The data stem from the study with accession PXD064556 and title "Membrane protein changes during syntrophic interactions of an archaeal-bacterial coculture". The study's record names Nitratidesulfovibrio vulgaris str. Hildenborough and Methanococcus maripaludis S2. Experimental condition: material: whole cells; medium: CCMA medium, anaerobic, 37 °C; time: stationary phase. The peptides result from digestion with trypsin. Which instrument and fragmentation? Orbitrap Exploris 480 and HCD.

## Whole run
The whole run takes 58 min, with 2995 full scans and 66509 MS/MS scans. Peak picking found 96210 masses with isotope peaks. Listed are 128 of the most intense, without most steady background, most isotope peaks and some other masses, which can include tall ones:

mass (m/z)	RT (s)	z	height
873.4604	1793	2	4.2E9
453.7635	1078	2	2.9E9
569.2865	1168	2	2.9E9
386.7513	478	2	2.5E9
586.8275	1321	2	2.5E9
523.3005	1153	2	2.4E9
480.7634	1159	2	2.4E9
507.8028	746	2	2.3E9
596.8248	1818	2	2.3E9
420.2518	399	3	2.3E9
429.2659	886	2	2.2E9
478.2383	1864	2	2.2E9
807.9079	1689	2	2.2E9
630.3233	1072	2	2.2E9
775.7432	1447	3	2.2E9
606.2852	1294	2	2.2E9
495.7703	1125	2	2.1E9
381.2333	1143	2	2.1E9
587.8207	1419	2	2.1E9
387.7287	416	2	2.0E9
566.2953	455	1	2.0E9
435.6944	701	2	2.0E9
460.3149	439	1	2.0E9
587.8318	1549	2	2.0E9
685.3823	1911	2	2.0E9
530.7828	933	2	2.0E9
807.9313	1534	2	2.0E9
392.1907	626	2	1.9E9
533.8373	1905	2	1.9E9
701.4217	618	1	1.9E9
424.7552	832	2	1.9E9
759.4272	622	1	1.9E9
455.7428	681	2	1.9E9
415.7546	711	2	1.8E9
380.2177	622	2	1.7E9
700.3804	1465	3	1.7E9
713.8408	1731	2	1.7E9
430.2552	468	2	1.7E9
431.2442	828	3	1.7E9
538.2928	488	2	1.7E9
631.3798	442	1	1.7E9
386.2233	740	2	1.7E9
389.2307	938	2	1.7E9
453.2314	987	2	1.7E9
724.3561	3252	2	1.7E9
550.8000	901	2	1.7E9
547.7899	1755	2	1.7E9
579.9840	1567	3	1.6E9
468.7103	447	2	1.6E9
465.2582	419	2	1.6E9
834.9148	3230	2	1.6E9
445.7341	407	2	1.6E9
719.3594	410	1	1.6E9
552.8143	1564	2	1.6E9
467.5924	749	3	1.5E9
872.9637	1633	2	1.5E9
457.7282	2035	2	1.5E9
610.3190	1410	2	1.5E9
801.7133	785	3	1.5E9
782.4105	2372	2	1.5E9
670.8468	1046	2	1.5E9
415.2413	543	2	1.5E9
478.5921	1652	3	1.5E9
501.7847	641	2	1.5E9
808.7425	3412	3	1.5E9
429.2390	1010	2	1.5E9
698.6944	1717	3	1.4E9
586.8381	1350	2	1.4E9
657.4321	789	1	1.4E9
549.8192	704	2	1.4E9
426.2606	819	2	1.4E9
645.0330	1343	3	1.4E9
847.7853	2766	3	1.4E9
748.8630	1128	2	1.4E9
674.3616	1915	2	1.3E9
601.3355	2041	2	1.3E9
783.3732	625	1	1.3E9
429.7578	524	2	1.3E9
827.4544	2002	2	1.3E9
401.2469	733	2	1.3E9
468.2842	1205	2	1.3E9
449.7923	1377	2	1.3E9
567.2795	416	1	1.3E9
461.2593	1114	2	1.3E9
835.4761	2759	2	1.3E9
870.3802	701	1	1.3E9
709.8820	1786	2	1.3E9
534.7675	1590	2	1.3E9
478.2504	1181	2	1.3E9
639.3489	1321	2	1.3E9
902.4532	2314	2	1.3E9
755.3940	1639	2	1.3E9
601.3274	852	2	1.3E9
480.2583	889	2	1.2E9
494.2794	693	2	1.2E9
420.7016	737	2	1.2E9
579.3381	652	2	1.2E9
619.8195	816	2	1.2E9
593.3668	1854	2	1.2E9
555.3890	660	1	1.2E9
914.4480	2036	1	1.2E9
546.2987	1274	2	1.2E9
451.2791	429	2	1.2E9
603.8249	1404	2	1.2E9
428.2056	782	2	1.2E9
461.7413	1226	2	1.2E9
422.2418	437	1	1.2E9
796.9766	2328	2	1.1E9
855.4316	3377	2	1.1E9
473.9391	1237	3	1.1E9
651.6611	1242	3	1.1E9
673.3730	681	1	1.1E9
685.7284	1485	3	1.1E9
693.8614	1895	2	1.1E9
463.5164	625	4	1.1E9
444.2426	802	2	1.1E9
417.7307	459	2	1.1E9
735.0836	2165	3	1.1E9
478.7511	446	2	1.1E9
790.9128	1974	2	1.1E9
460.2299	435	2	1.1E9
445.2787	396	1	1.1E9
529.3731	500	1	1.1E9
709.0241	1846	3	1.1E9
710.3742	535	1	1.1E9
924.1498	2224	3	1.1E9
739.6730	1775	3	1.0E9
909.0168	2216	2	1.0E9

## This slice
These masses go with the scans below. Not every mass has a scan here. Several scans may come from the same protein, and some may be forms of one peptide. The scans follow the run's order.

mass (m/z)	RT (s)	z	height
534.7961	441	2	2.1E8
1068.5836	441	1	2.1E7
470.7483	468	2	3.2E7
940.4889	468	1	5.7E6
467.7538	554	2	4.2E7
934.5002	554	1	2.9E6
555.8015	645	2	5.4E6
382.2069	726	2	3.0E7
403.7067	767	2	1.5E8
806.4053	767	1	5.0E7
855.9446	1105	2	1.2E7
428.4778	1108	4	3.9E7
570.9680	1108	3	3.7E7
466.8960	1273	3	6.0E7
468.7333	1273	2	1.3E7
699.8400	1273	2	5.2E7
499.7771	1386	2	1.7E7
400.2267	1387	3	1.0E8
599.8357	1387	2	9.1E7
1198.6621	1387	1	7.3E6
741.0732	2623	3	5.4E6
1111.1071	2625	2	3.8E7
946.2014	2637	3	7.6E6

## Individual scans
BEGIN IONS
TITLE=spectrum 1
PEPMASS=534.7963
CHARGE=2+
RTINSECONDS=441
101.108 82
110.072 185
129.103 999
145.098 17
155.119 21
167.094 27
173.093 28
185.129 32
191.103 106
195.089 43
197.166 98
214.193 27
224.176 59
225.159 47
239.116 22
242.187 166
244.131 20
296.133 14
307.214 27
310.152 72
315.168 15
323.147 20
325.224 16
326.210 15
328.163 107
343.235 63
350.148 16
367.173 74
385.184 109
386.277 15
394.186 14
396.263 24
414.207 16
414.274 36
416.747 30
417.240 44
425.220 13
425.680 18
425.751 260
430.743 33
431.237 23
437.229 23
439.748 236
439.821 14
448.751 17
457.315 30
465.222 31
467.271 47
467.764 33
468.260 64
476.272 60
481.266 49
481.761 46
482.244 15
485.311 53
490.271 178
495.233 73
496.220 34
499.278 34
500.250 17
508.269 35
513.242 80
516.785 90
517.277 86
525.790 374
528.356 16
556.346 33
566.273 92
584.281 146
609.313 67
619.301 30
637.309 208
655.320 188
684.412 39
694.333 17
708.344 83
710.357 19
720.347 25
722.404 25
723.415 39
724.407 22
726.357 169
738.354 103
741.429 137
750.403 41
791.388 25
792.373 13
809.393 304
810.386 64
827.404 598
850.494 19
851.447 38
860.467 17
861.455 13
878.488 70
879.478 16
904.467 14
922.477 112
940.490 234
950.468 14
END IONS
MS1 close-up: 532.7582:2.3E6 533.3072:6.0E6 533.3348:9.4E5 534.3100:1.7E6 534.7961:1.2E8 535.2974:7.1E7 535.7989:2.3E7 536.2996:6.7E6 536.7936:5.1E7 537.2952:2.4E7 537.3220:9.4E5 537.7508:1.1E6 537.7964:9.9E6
Fragment assignments: 101.11: a1 | 110.07: H immonium | 167.09: GH-CO internal | 173.09: y2-H2O | 191.10: y2 | 195.09: GH internal | 214.19: a2 | 224.18: b2-H2O | 225.16: b2-NH3 | 239.12: HT internal | 242.19: b2 | 244.13: TAA internal | 310.15: y3-H2O | 315.17: TAAA internal | 323.15: QGH internal | 325.22: b3-H2O | 326.21: b3-NH3 | 328.16: y3 | 343.24: b3 | 367.17: y4-H2O | 385.18: y4 | 386.28: a4 | 394.19: AQGH internal | 396.26: b4-H2O | 414.21: y9++ | 414.27: b4 | 430.74: b9-H2O++ | 431.24: b9-NH3++ | 439.75: b9++ | 457.32: a5 | 481.27: b10-H2O++ | 481.76: b10-NH3++ | 485.31: b5 | 490.27: b10++ | 495.23: y5-H2O | 496.22: y5-NH3 | 513.24: y5 | 525.79: p-H2O++ | 528.36: a6 | 556.35: b6 | 566.27: y6-H2O | 584.28: y6 | 637.31: y7-H2O | 655.32: y7 | 684.41: b7 | 708.34: y8-H2O | 723.42: b8-H2O | 724.41: b8-NH3 | 726.36: y8 | 741.43: b8 | 809.39: y9-H2O | 827.40: y9 | 850.49: a9 | 861.46: b9-NH3 | 878.49: b9 | 922.48: y10-H2O | 940.49: y10
Top candidate: KLTAAAQGHTA
Chance of being right: 0.99

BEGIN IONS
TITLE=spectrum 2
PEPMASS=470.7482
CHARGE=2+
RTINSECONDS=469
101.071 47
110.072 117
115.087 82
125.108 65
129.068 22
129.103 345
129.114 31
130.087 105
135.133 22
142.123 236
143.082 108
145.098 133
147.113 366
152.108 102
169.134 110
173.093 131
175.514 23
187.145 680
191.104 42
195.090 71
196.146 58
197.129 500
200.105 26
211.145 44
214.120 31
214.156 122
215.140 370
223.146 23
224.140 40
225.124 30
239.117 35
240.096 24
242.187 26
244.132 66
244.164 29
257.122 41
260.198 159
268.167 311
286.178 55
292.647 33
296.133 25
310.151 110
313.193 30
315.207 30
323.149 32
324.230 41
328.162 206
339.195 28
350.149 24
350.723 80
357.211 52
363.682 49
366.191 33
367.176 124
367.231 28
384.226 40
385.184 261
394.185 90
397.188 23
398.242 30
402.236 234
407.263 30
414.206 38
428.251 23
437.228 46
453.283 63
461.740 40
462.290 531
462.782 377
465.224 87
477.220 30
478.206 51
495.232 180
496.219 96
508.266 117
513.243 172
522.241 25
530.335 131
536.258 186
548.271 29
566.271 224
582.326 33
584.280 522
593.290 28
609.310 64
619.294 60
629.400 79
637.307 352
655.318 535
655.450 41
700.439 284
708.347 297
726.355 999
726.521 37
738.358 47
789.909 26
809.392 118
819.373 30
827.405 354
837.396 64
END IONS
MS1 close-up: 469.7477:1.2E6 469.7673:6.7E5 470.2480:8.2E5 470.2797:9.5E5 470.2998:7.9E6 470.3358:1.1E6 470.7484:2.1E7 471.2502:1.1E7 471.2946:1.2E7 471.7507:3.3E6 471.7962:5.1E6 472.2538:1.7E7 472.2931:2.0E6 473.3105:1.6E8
Relative to scan 1, the neutral mass is about 128.10 Da lighter. The peaks in common include scan 1's y3, y4, y5, y6, y7, y8, y9 and y9++. Moved by the same mass: scan 1's b3 to 215.14 (b2 here), b4 to 286.18 (b3 here), b5 to 357.21 (b4 here), b6 to 428.25 (b5 here).
Fragment assignments: 101.07: Q immonium | 110.07: H immonium | 115.09: AA-CO internal | 143.08: AA internal | 173.09: y2-H2O | 187.15: a2 | 191.10: y2 | 195.09: GH internal | 197.13: b2-H2O | 200.11: AQ internal | 214.12: AAA internal | 215.14: b2 | 239.12: HT internal | 244.13: TAA internal | 257.12: y5++ | 268.17: b3-H2O | 286.18: b3 | 292.65: y6++ | 310.15: y3-H2O | 323.15: QGH internal | 328.16: y3 | 357.21: b4 | 363.68: y8++ | 367.18: y4-H2O | 385.18: y4 | 394.19: AQGH internal | 414.21: y9++ | 428.25: b5 | 461.74: p-H2O++ | 495.23: y5-H2O | 496.22: y5-NH3 | 513.24: y5 | 566.27: y6-H2O | 584.28: y6 | 637.31: y7-H2O | 655.32: y7 | 708.35: y8-H2O | 726.36: y8 | 809.39: y9-H2O | 827.41: y9
Top candidate: LTAAAQGHTA
Chance of being right: 0.99

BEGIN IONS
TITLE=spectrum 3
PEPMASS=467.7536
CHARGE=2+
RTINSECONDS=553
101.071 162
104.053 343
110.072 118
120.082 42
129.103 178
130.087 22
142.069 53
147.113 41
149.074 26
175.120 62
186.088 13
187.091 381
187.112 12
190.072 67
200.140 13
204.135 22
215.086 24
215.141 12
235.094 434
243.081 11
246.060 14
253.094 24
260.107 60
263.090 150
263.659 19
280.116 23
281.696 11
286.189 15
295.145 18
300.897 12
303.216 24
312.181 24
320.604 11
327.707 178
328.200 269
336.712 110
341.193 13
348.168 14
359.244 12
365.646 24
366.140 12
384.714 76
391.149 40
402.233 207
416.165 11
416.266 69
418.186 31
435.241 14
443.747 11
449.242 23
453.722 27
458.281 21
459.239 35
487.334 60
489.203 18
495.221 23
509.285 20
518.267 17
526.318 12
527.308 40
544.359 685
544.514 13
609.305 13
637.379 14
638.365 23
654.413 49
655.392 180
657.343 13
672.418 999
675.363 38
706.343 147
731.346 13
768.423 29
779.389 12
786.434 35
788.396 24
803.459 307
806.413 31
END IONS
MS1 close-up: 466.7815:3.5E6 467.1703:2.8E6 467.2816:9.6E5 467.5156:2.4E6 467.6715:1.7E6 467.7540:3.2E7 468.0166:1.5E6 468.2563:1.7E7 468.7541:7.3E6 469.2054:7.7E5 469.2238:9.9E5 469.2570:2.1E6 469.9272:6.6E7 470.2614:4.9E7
Fragment assignments: 101.07: Q immonium | 104.05: M immonium | 129.10: y1-H2O | 130.09: y1-NH3 | 147.11: y1 | 186.09: QG internal | 235.09: a2 | 260.11: MQ internal | 263.09: b2 | 286.19: y2-NH3 | 303.22: y2 | 328.20: y6-NH3++ | 336.71: y6++ | 391.15: b3 | 402.23: y7++ | 459.24: p-NH3++ | 487.33: y4 | 544.36: y5 | 655.39: y6-NH3 | 672.42: y6 | 786.43: y7-NH3 | 788.40: b7 | 803.46: y7
Top candidate: MMQGALRK
Chance of being right: 0.99

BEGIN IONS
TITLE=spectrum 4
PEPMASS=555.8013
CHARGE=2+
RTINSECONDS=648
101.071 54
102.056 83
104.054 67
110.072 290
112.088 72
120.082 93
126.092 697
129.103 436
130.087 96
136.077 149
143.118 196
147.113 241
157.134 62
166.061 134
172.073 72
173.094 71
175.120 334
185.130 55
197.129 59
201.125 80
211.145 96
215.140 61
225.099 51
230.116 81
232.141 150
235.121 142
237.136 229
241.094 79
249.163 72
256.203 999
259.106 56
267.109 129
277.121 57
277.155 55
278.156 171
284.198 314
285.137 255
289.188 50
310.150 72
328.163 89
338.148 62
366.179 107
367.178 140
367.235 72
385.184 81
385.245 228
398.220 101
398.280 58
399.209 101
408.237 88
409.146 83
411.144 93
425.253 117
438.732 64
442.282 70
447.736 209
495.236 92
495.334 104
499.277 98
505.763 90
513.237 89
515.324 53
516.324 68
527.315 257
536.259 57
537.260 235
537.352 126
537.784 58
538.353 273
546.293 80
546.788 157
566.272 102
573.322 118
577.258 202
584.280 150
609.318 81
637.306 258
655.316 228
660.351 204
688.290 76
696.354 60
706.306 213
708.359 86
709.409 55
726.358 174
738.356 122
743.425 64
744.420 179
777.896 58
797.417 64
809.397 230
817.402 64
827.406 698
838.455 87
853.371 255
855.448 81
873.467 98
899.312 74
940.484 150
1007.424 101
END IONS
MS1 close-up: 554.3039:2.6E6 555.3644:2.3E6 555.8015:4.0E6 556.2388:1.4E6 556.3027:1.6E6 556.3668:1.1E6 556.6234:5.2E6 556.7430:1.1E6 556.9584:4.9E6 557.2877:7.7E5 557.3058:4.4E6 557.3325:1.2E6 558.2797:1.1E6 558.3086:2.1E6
Against scan 1, this peptide measures about 42.01 Da heavier. Recurring here: scan 1's y3, y4, y5, y6, y7, y8, y9 and y10. Moved by the same mass: that scan's b2 to 284.20, b3 to 385.25, b5 to 527.32.
Fragment assignments: 101.07: Q immonium | 110.07: H immonium | 126.09: K(ac)-NH3 immonium | 143.12: a1 | 173.09: y2-H2O | 256.20: a2 | 284.20: b2 | 310.15: y3-H2O | 328.16: y3 | 367.18: y4-H2O | 367.24: b3-H2O | 385.18: y4 | 385.25: b3 | 495.24: y5-H2O | 513.24: y5 | 527.32: b5 | 546.79: p-H2O++ | 566.27: y6-H2O | 584.28: y6 | 637.31: y7-H2O | 655.32: y7 | 726.36: y8 | 809.40: y9-H2O | 827.41: y9 | 940.48: y10
Top candidate: K[Acetyl]LTAAAQGHTA
Chance of being right: 0.99

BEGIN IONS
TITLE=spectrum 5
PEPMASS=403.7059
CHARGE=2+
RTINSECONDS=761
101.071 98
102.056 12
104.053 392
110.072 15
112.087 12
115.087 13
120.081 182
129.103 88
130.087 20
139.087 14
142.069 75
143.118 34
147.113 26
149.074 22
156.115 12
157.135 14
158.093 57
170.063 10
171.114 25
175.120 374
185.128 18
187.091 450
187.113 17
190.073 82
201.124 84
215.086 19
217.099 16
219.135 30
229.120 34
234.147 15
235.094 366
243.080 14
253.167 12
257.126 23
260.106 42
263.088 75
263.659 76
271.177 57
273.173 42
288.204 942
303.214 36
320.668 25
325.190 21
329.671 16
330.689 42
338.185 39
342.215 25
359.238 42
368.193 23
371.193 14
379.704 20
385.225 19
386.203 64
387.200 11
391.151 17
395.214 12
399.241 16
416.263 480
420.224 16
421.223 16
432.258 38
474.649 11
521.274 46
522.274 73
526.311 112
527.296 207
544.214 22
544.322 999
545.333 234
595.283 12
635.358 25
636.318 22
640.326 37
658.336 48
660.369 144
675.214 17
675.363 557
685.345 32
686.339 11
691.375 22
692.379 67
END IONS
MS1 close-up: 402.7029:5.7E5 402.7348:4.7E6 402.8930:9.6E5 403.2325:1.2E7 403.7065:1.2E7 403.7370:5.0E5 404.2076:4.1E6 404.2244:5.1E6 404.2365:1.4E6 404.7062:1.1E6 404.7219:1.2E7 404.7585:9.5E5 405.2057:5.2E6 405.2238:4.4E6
Against scan 3, this peptide measures about 128.10 Da lighter. Shared peaks include scan 3's b2 and b3. Shifted by that mass: that scan's y2 to 175.12 (y1 here), y4 to 359.24 (y3 here), y5 to 416.26 (y4 here), y6 to 544.32 (y5 here), y7 to 675.36 (y6 here).
Fragment assignments: 101.07: Q immonium | 104.05: M immonium | 112.09: R-NH3 immonium | 157.14: AL-CO internal | 158.09: y1-NH3 | 175.12: y1 | 185.13: AL internal | 235.09: a2 | 257.13: QGA internal | 260.11: MQ internal | 263.09: b2 | 271.18: y2-NH3 | 288.20: y2 | 329.67: y6-NH3++ | 338.19: y6++ | 342.22: y3-NH3 | 359.24: y3 | 391.15: b3 | 399.24: y4-NH3 | 416.26: y4 | 527.30: y5-NH3 | 544.32: y5 | 658.34: y6-NH3 | 675.36: y6
Top candidate: MMQGALR
Chance of being right: 0.99

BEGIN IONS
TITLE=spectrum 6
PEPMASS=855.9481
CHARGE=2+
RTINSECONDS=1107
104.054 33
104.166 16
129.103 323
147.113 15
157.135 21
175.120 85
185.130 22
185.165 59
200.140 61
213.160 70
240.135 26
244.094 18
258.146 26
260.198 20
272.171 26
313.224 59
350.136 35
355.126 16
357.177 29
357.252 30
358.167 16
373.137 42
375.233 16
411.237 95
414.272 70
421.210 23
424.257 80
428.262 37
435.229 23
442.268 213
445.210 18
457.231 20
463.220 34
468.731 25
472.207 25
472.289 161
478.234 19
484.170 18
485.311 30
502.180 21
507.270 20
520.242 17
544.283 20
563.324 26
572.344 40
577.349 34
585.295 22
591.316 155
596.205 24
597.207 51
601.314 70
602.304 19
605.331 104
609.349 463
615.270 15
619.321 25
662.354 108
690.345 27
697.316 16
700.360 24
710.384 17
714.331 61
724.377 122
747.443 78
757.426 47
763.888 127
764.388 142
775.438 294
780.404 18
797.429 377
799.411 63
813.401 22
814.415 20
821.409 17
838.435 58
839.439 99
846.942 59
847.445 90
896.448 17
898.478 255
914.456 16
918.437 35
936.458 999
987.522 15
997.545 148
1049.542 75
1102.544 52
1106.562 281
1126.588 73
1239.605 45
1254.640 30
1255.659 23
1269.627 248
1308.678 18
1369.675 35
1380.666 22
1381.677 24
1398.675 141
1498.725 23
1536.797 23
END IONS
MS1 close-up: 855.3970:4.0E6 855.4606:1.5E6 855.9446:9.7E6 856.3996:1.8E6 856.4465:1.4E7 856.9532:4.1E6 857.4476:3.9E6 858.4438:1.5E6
Fragment assignments: 157.14: a2 | 175.12: y1 | 185.13: b2 | 200.14: AK internal | 240.14: KE-H2O internal | 258.15: KE internal | 313.22: b3 | 350.14: EYG internal | 375.23: y3 | 414.27: a4 | 421.21: KEY internal | 424.26: b4-H2O | 442.27: b4 | 463.22: EYGI internal | 468.73: y8++ | 472.29: y4 | 478.23: KEYG internal | 605.33: b5 | 609.35: y5 | 662.35: b6 | 724.38: y6 | 747.44: a7 | 757.43: b7-H2O | 763.89: y13++ | 764.39: y13++ isotope | 775.44: b7 | 799.41: y14++ | 846.94: p-H2O++ | 847.45: p-H2O++ isotope | 936.46: y8 | 987.52: b9 | 1049.54: y9 | 1102.54: b10 | 1106.56: y10 | 1239.61: b11 | 1269.63: y11 | 1380.67: y12-H2O | 1381.68: y12-H2O isotope | 1398.68: y12
Top candidate: LAKEYGIPDDHPSLR
Chance of being right: 0.99

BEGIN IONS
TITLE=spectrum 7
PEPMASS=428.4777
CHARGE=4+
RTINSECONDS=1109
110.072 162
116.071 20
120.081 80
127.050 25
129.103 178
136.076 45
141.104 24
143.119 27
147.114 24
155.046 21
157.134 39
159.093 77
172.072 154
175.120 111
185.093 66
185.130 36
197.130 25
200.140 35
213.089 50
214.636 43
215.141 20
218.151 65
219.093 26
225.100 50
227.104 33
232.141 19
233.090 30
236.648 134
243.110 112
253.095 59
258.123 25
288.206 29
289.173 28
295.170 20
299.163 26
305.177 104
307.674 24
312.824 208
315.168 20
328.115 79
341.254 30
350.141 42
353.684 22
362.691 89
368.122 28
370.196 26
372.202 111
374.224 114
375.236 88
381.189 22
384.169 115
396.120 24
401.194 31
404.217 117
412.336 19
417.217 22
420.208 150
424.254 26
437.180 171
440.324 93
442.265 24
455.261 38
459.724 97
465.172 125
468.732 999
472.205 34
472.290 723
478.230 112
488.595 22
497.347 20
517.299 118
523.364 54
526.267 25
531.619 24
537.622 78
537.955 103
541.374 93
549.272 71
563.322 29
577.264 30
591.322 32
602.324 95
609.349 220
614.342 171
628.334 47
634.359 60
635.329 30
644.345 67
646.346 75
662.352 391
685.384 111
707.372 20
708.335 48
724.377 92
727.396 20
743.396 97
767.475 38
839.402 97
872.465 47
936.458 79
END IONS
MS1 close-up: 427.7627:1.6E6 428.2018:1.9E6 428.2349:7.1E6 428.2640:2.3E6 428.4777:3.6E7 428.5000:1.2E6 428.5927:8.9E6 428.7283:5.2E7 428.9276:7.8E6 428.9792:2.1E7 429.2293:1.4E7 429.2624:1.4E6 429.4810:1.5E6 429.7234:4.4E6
The same neutral mass as scan 6, at another charge and at about the same time. The peaks in common include scan 6's b6, y1, y3, y4, y5, y6, y8 and y8++.
Fragment assignments: 110.07: H immonium | 136.08: Y immonium | 157.13: a2 | 175.12: y1 | 185.09: PS internal | 185.13: b2 | 200.14: AK internal | 213.09: PD internal | 225.10: DH-CO internal | 236.65: y4++ | 253.10: DH internal | 288.21: y2 | 305.18: y5++ | 312.82: y8+++ | 328.12: PDD internal | 353.68: y6-H2O++ | 362.69: y6++ | 368.12: DDH internal | 375.24: y3 | 420.21: y7++ | 424.25: b4-H2O | 437.18: DHPS internal | 442.27: b4 | 455.26: y4-NH3 | 459.72: y8-H2O++ | 465.17: PDDH internal | 468.73: y8++ | 472.29: y4 | 478.23: KEYG internal | 609.35: y5 | 634.36: a6 | 644.35: b6-H2O | 662.35: b6 | 724.38: y6 | 839.40: y7 | 936.46: y8
Top candidate: LAKEYGIPDDHPSLR
Chance of being right: 0.99

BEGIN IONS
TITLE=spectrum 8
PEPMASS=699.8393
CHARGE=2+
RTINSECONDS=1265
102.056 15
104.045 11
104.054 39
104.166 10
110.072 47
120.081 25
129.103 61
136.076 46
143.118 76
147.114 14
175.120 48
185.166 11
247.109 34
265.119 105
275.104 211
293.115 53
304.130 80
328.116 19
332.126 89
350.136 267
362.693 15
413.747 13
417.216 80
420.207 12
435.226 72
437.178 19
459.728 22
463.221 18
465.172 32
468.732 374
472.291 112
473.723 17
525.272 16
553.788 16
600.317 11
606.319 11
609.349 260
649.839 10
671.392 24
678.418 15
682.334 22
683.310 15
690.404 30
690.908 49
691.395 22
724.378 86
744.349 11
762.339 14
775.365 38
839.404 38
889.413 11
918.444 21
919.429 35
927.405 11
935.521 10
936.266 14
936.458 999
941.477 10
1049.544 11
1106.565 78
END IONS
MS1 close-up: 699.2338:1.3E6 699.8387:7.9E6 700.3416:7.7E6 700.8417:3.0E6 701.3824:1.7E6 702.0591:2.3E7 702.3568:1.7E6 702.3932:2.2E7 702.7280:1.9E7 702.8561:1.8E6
Against scan 6, the neutral mass is about 312.22 Da lighter. The peaks in common include scan 6's y1, y4, y5, y6, y8, y8++, y9 and y10. Moved by the same mass: scan 6's b5 to 293.12 (b2 here), b6 to 350.14 (b3 here), b7 to 463.22 (b4 here).
Fragment assignments: 102.06: a1 | 110.07: H immonium | 136.08: Y immonium | 175.12: y1 | 265.12: a2 | 275.10: b2-H2O | 293.12: b2 | 328.12: PDD internal | 332.13: b3-H2O | 350.14: b3 | 362.69: y6++ | 420.21: y7++ | 435.23: a4 | 437.18: DHPS internal | 459.73: y8-H2O++ | 463.22: b4 | 465.17: PDDH internal | 468.73: y8++ | 472.29: y4 | 525.27: y9++ | 553.79: y10++ | 609.35: y5 | 724.38: y6 | 839.40: y7 | 918.44: y8-H2O | 919.43: y8-NH3 | 936.46: y8 | 1049.54: y9 | 1106.57: y10
Top candidate: EYGIPDDHPSLR
Chance of being right: 0.99

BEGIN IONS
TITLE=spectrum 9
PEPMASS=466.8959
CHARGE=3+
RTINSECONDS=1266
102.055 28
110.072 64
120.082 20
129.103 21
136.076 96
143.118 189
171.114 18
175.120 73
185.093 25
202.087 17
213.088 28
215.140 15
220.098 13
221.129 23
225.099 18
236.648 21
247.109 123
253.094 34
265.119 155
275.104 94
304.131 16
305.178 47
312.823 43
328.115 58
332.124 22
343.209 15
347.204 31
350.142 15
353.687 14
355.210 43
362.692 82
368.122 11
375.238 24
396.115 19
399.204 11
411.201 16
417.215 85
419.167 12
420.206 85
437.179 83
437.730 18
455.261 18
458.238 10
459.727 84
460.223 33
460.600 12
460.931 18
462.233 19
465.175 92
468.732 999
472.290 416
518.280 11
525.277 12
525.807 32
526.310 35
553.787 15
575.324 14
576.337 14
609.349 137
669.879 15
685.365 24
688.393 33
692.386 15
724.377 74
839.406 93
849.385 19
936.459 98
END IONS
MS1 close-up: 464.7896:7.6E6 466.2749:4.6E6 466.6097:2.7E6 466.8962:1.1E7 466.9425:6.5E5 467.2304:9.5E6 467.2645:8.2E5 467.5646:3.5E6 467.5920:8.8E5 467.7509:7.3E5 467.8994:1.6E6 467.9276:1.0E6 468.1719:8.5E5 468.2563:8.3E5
The same neutral mass as scan 8, in a different charge state and at about the same time. Shared peaks include that scan's y6, y6++, y7, y7++, y8, y8++, y9++ and y10++.
Fragment assignments: 102.06: a1 | 110.07: H immonium | 136.08: Y immonium | 143.12: GI-CO internal | 171.11: GI internal | 175.12: y1 | 185.09: PS internal | 213.09: PD internal | 225.10: DH-CO internal | 236.65: y4++ | 253.09: DH internal | 265.12: a2 | 275.10: b2-H2O | 305.18: y5++ | 328.12: PDD internal | 332.12: b3-H2O | 353.69: y6-H2O++ | 362.69: y6++ | 368.12: DDH internal | 375.24: y3 | 411.20: y7-H2O++ | 420.21: y7++ | 437.18: DHPS internal | 455.26: y4-NH3 | 459.73: y8-H2O++ | 460.22: y8-NH3++ | 465.18: PDDH internal | 468.73: y8++ | 472.29: y4 | 525.28: y9++ | 553.79: y10++ | 609.35: y5 | 724.38: y6 | 839.41: y7 | 936.46: y8
Top candidate: EYGIPDDHPSLR
Chance of being right: 0.99

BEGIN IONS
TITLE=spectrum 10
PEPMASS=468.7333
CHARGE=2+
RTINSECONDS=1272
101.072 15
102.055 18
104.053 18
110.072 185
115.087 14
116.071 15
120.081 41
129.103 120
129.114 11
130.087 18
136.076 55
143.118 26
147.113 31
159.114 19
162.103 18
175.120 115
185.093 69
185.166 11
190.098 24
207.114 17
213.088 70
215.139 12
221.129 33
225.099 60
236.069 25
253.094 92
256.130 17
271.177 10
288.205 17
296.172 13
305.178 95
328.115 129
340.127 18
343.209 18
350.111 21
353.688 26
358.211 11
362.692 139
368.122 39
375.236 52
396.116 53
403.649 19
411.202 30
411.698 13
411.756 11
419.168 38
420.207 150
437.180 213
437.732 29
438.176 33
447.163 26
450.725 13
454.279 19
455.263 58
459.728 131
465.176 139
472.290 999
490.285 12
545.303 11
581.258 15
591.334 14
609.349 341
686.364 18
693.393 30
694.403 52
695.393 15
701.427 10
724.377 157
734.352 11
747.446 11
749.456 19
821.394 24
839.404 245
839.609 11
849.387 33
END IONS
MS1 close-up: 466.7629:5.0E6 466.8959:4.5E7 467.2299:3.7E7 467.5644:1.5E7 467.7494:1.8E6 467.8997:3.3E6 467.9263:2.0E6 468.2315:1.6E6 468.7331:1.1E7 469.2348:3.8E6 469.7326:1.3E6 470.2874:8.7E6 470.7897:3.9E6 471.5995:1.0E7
Against scan 8, this peptide measures about 462.21 Da lighter. The two peak together, so the shorter may have broken off the longer in the ion source. Recurring here: that scan's y1, y4, y5, y6, y6++, y7 and y7++.
Fragment assignments: 110.07: H immonium | 129.11: R immonium | 175.12: y1 | 185.09: a2 | 213.09: b2 | 225.10: DH-CO internal | 253.09: DH internal | 271.18: y2-NH3 | 288.21: y2 | 296.17: y5-H2O++ | 305.18: y5++ | 328.12: b3 | 353.69: y6-H2O++ | 358.21: y3-NH3 | 362.69: y6++ | 368.12: DDH internal | 375.24: y3 | 411.20: y7-H2O++ | 420.21: y7++ | 437.18: a4 | 447.16: b4-H2O | 454.28: y4-H2O | 455.26: y4-NH3 | 459.73: p-H2O++ | 465.18: b4 | 472.29: y4 | 591.33: y5-H2O | 609.35: y5 | 724.38: y6 | 821.39: y7-H2O | 839.40: y7
Top candidate: PDDHPSLR
Chance of being right: 0.99

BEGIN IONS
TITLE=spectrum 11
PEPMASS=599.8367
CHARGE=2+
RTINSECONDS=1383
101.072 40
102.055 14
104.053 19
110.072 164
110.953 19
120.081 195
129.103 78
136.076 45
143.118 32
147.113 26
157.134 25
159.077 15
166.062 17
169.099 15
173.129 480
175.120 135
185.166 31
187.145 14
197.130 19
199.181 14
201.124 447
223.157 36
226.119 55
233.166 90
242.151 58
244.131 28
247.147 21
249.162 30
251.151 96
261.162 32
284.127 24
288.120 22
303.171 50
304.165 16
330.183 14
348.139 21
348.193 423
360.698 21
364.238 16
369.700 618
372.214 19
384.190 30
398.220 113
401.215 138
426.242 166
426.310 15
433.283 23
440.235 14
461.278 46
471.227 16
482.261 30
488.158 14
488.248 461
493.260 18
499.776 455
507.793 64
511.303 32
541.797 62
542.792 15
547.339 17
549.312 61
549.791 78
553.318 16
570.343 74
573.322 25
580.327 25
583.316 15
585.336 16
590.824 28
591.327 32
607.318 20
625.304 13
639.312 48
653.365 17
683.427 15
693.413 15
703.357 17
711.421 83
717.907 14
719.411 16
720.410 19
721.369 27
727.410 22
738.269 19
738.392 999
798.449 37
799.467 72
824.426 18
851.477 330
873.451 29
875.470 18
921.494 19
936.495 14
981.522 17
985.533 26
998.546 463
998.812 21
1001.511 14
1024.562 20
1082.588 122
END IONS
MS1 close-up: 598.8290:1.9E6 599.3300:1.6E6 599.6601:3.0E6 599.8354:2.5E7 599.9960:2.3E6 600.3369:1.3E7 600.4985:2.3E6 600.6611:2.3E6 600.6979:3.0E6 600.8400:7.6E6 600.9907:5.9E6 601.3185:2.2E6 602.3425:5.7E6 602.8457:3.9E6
Fragment assignments: 102.06: E immonium | 110.07: H immonium | 120.08: F immonium | 173.13: a2 | 175.12: y1 | 201.12: b2 | 223.16: IH-CO internal | 233.17: FI-CO internal | 247.15: VF internal | 251.15: IH internal | 261.16: FI internal | 304.17: y2 | 330.18: b3-H2O | 348.19: b3 | 360.70: y6-H2O++ | 364.24: IHL internal | 369.70: y6++ | 384.19: y3-NH3 | 398.22: FIH internal | 401.22: y3 | 426.24: y7++ | 433.28: a4 | 461.28: b4 | 471.23: y4-NH3 | 488.25: y4 | 499.78: y8++ | 511.30: FIHL internal | 549.31: y9++ | 580.33: b5-H2O | 590.82: p-H2O++ | 591.33: p-NH3++ | 683.43: a6 | 693.41: b6-H2O | 711.42: b6 | 721.37: y6-NH3 | 738.39: y6 | 798.45: b7 | 851.48: y7 | 981.52: y8-NH3 | 998.55: y8
Top candidate: TVFIHLSPER
Chance of being right: 0.99

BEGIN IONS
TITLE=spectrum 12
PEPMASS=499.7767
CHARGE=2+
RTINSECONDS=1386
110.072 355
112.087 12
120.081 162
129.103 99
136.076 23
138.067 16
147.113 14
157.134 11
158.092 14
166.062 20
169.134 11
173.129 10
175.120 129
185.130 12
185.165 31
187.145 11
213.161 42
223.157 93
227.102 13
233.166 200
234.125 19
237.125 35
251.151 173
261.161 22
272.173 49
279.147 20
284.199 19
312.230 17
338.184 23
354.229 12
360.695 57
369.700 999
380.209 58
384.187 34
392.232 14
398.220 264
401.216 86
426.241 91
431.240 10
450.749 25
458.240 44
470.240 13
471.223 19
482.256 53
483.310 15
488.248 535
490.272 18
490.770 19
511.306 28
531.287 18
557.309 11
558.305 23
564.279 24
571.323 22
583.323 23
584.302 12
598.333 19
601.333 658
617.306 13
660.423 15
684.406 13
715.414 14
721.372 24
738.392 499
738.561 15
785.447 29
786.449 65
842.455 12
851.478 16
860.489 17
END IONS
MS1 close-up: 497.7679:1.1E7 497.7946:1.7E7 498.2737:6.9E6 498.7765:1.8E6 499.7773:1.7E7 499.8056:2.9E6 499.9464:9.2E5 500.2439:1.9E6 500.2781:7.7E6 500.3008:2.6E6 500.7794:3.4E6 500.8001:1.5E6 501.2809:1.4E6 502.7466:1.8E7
Against scan 11, the neutral mass is about 200.12 Da lighter. The two peak together, so the shorter may have broken off the longer in the ion source. The peaks in common include that scan's y1, y3, y4, y6, y6++, y7 and y7++. Shifted by that mass: that scan's b4 to 261.16 (b2 here), b6 to 511.31 (b4 here), b7 to 598.33 (b5 here).
Fragment assignments: 110.07: H immonium | 112.09: R-NH3 immonium | 120.08: F immonium | 158.09: y1-NH3 | 175.12: y1 | 223.16: IH-CO internal | 227.10: PE internal | 233.17: a2 | 251.15: IH internal | 261.16: b2 | 338.18: HLS internal | 360.70: y6-H2O++ | 369.70: y6++ | 380.21: b3-H2O | 384.19: y3-NH3 | 398.22: b3 | 401.22: y3 | 426.24: y7++ | 470.24: y4-H2O | 471.22: y4-NH3 | 483.31: a4 | 488.25: y4 | 490.77: p-H2O++ | 511.31: b4 | 583.32: y5-H2O | 584.30: y5-NH3 | 598.33: b5 | 601.33: y5 | 721.37: y6-NH3 | 738.39: y6 | 851.48: y7
Top candidate: FIHLSPER
Chance of being right: 0.99

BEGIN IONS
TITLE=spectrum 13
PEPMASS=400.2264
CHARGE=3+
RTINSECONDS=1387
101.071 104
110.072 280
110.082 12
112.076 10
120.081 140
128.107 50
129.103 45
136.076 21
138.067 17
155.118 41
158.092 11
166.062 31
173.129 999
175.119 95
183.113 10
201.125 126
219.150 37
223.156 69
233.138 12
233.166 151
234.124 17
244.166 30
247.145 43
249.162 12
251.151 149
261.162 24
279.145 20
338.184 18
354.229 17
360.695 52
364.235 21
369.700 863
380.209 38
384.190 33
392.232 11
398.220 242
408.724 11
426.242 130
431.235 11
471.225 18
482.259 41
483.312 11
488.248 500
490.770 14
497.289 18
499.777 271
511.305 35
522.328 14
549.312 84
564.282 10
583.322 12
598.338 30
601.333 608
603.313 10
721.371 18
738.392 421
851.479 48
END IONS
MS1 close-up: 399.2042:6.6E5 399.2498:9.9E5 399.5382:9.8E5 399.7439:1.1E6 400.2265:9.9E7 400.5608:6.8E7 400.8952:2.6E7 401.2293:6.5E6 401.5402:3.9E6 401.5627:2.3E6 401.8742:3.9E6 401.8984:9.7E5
Same neutral mass as scan 11, in a different charge state and at about the same time. Shared peaks include scan 11's y1, y4, y6, y6++, y7, y7++, y8++ and y9++.
Fragment assignments: 110.07: H immonium | 120.08: F immonium | 158.09: y1-NH3 | 173.13: a2 | 175.12: y1 | 183.11: b2-H2O | 201.13: b2 | 219.15: VF-CO internal | 223.16: IH-CO internal | 233.17: FI-CO internal | 247.15: VF internal | 251.15: IH internal | 261.16: FI internal | 338.18: HLS internal | 360.70: y6-H2O++ | 364.24: IHL internal | 369.70: y6++ | 384.19: y3-NH3 | 398.22: FIH internal | 426.24: y7++ | 471.23: y4-NH3 | 488.25: y4 | 490.77: y8-H2O++ | 497.29: VFIH internal | 499.78: y8++ | 511.31: FIHL internal | 549.31: y9++ | 583.32: y5-H2O | 598.34: b5 | 601.33: y5 | 721.37: y6-NH3 | 738.39: y6 | 851.48: y7
Top candidate: TVFIHLSPER
Chance of being right: 0.99

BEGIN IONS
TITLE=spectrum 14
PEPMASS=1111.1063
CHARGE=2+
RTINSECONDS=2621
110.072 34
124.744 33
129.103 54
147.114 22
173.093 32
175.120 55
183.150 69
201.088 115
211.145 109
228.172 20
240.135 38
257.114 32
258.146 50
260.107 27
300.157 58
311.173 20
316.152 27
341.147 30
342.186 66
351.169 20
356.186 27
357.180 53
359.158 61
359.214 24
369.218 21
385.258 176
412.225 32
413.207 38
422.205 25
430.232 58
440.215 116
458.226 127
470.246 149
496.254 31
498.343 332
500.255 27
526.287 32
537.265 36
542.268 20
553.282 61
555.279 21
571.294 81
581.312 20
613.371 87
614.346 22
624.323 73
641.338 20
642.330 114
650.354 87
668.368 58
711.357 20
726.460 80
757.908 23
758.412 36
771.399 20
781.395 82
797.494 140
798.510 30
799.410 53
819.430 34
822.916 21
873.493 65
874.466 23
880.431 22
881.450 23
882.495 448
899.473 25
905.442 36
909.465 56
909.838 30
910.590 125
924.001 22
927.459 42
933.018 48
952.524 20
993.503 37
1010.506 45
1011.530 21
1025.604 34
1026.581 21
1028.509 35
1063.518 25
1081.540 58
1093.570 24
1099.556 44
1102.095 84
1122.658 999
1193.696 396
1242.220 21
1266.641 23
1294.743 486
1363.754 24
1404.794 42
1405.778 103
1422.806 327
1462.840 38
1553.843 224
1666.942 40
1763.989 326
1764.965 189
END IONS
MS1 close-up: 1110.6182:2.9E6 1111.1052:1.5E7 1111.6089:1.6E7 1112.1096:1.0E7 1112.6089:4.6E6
Fragment assignments: 173.09: a2 | 175.12: y1 | 183.15: PL-CO internal | 201.09: b2 | 211.15: PL internal | 240.14: VGT-H2O internal | 258.15: VGT internal | 260.11: MQ internal | 300.16: b3 | 342.19: PLM internal | 357.18: b4 | 369.22: GTPL internal | 385.26: y3 | 430.23: a5 | 440.22: b5-H2O | 458.23: b5 | 470.25: PLMQ internal | 498.34: y4 | 537.27: b6-H2O | 555.28: b6 | 571.29: PLMQT internal | 613.37: y5 | 642.33: PLMQTA internal | 650.35: b7-H2O | 668.37: b7 | 726.46: y6 | 781.40: b8-H2O | 797.49: y7 | 799.41: b8 | 873.49: y16-H2O++ | 882.50: y16++ | 899.47: a9 | 909.47: b9-H2O | 927.46: b9 | 933.02: y17++ | 952.52: y18-H2O++ | 1010.51: b10-H2O | 1025.60: y9 | 1028.51: b10 | 1081.54: b11-H2O | 1099.56: b11 | 1102.10: p-H2O++ | 1122.66: y10 | 1193.70: y11 | 1294.74: y12 | 1404.79: y13-H2O | 1405.78: y13-NH3 | 1422.81: y13 | 1553.84: y14 | 1666.94: y15 | 1763.99: y16
Top candidate: AEVGTPLMQTAPDIALDLPLR
Chance of being right: 0.99

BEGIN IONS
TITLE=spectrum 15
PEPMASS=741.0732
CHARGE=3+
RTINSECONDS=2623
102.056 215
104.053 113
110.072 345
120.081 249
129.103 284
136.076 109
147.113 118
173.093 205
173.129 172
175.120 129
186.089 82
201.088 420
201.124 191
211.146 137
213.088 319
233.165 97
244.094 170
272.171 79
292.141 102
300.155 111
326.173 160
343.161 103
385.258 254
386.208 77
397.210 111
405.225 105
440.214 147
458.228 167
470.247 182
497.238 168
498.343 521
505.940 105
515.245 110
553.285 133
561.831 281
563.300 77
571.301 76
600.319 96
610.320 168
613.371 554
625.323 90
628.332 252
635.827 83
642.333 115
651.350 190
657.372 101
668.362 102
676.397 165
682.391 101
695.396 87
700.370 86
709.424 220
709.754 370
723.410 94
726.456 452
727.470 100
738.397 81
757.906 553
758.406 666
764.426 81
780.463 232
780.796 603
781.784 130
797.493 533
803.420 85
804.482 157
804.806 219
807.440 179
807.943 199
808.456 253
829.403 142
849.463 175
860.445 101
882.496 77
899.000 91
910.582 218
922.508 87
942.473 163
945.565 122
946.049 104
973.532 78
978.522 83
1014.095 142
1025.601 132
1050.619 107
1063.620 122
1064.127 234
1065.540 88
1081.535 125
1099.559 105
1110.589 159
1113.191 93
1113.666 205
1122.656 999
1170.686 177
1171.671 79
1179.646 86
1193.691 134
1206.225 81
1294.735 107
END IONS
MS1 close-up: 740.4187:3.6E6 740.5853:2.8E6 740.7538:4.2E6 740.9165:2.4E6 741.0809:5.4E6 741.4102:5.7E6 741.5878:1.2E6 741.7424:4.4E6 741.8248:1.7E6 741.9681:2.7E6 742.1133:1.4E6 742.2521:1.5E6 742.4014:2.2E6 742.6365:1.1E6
The same neutral mass as scan 14, in a different charge state and at about the same time. Recurring here: that scan's y5, y6, y7, y9, y10, y11, y12 and y16++.
Fragment assignments: 102.06: E immonium | 104.05: M immonium | 173.09: a2 | 175.12: y1 | 201.09: b2 | 300.16: b3 | 326.17: PDI internal | 385.26: y3 | 397.21: APDI internal | 440.21: b5-H2O | 458.23: b5 | 470.25: PLMQ internal | 498.34: y4 | 561.83: y10++ | 613.37: y5 | 625.32: PDIALD internal | 642.33: PLMQTA internal | 668.36: b7 | 709.42: y6-NH3 | 726.46: y6 | 780.46: y7-NH3 | 797.49: y7 | 882.50: y16++ | 910.58: y8 | 1025.60: y9 | 1081.54: b11-H2O | 1099.56: b11 | 1122.66: y10 | 1193.69: y11 | 1294.74: y12
Top candidate: AEVGTPLMQTAPDIALDLPLR
Chance of being right: 0.99

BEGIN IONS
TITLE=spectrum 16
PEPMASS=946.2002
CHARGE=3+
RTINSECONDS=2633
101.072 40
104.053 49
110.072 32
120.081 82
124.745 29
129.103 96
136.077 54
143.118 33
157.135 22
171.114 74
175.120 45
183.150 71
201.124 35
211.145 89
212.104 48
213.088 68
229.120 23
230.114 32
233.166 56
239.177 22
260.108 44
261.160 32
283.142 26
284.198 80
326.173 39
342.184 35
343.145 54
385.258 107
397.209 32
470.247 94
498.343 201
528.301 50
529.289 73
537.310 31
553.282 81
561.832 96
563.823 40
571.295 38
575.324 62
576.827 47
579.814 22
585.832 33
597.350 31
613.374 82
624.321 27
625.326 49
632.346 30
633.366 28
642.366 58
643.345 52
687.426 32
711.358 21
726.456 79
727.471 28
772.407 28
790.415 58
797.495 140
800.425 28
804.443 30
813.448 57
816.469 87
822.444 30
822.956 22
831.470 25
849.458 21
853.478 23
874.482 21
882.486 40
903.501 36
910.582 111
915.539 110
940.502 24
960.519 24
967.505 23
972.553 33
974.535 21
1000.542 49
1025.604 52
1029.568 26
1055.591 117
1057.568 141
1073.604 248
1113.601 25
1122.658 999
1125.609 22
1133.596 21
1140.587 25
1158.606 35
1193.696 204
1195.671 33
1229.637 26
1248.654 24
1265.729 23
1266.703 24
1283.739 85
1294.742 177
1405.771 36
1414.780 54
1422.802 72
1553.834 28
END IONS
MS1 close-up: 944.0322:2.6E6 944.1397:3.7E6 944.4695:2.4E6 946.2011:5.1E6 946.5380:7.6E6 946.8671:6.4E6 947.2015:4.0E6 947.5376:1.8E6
Relative to scan 14, the neutral mass is about 615.38 Da heavier. Recurring here: scan 14's y7, y9, y10, y11, y12, y13, y14 and y16++. Shifted by that mass: scan 14's b2 to 816.47 (b8 here), b3 to 915.54 (b9 here), b4 to 972.55 (b10 here), b5 to 1073.60 (b11 here), b7 to 1283.74 (b13 here).
Fragment assignments: 101.07: Q immonium | 104.05: M immonium | 120.08: F immonium | 143.12: a2 | 171.11: b2 | 175.12: y1 | 183.15: PL-CO internal | 201.12: EV-CO internal | 211.15: PL internal | 212.10: QT-H2O internal | 213.09: PD internal | 229.12: EV internal | 230.11: QT internal | 233.17: IF-CO internal | 260.11: MQ internal | 261.16: IF internal | 284.20: b3 | 326.17: PDI internal | 342.18: PLM internal | 385.26: y3 | 397.21: APDI internal | 470.25: PLMQ internal | 498.34: y4 | 528.30: b11-H2O++ | 537.31: b11++ | 561.83: y10++ | 571.30: PLMQT internal | 576.83: b12-H2O++ | 585.83: b12++ | 597.35: y11++ | 613.37: y5 | 625.33: PDIALD internal | 633.37: b13-H2O++ | 642.37: b13++ | 687.43: b7 | 726.46: y6 | 797.50: y7 | 813.45: b16-H2O++ | 816.47: b8 | 822.44: b16++ | 849.46: b17-NH3++ | 882.49: y16++ | 910.58: y8 | 915.54: b9 | 972.55: b10 | 1025.60: y9 | 1055.59: b11-H2O | 1073.60: b11 | 1122.66: y10 | 1193.70: y11 | 1265.73: b13-H2O | 1266.70: b13-NH3 | 1283.74: b13 | 1294.74: y12 | 1405.77: y13-NH3 | 1414.78: b14 | 1422.80: y13 | 1553.83: y14
Top candidate: VAIFGKAEVGTPLMQTAPDIALDLPLR
Chance of being right: 0.99

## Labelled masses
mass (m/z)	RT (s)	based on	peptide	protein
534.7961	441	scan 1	KLTAAAQGHTA	DUF302 domain-containing protein (Q72FD8)
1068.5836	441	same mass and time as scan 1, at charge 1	KLTAAAQGHTA	DUF302 domain-containing protein (Q72FD8)
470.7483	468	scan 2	LTAAAQGHTA	DUF302 domain-containing protein (Q72FD8)
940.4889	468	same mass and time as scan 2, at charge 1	LTAAAQGHTA	DUF302 domain-containing protein (Q72FD8)
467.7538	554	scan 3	MMQGALRK	DUF302 domain-containing protein (Q72FD8)
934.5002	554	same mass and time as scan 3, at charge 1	MMQGALRK	DUF302 domain-containing protein (Q72FD8)
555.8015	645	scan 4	K[Acetyl]LTAAAQGHTA	DUF302 domain-containing protein (Q72FD8)
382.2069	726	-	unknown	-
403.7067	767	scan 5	MMQGALR	DUF302 domain-containing protein (Q72FD8)
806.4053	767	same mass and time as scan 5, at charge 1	MMQGALR	DUF302 domain-containing protein (Q72FD8)
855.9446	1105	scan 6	LAKEYGIPDDHPSLR	DUF302 domain-containing protein (Q72FD8)
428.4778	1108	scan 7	LAKEYGIPDDHPSLR	DUF302 domain-containing protein (Q72FD8)
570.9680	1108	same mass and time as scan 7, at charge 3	LAKEYGIPDDHPSLR	DUF302 domain-containing protein (Q72FD8)
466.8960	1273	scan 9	EYGIPDDHPSLR	DUF302 domain-containing protein (Q72FD8)
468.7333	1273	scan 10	PDDHPSLR	DUF302 domain-containing protein (Q72FD8)
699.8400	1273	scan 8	EYGIPDDHPSLR	DUF302 domain-containing protein (Q72FD8)
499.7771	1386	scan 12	FIHLSPER	DUF302 domain-containing protein (Q72FD8)
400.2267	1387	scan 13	TVFIHLSPER	DUF302 domain-containing protein (Q72FD8)
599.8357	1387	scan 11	TVFIHLSPER	DUF302 domain-containing protein (Q72FD8)
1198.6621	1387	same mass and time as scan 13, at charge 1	TVFIHLSPER	DUF302 domain-containing protein (Q72FD8)
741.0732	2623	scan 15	AEVGTPLMQTAPDIALDLPLR	DUF302 domain-containing protein (Q72FD8)
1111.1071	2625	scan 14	AEVGTPLMQTAPDIALDLPLR	DUF302 domain-containing protein (Q72FD8)
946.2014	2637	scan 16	VAIFGKAEVGTPLMQTAPDIALDLPLR	DUF302 domain-containing protein (Q72FD8)

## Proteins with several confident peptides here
- Scans 1, 2, 3, 4, 5, 6, 7, 8, 9, 10, 11, 12, 13, 14, 15 and 16: 11 peptides of DUF302 domain-containing protein (DVU_0276, Q72FD8, Nitratidesulfovibrio vulgaris). These scans cover residues 54-80 and 90-132 of its 132 residues.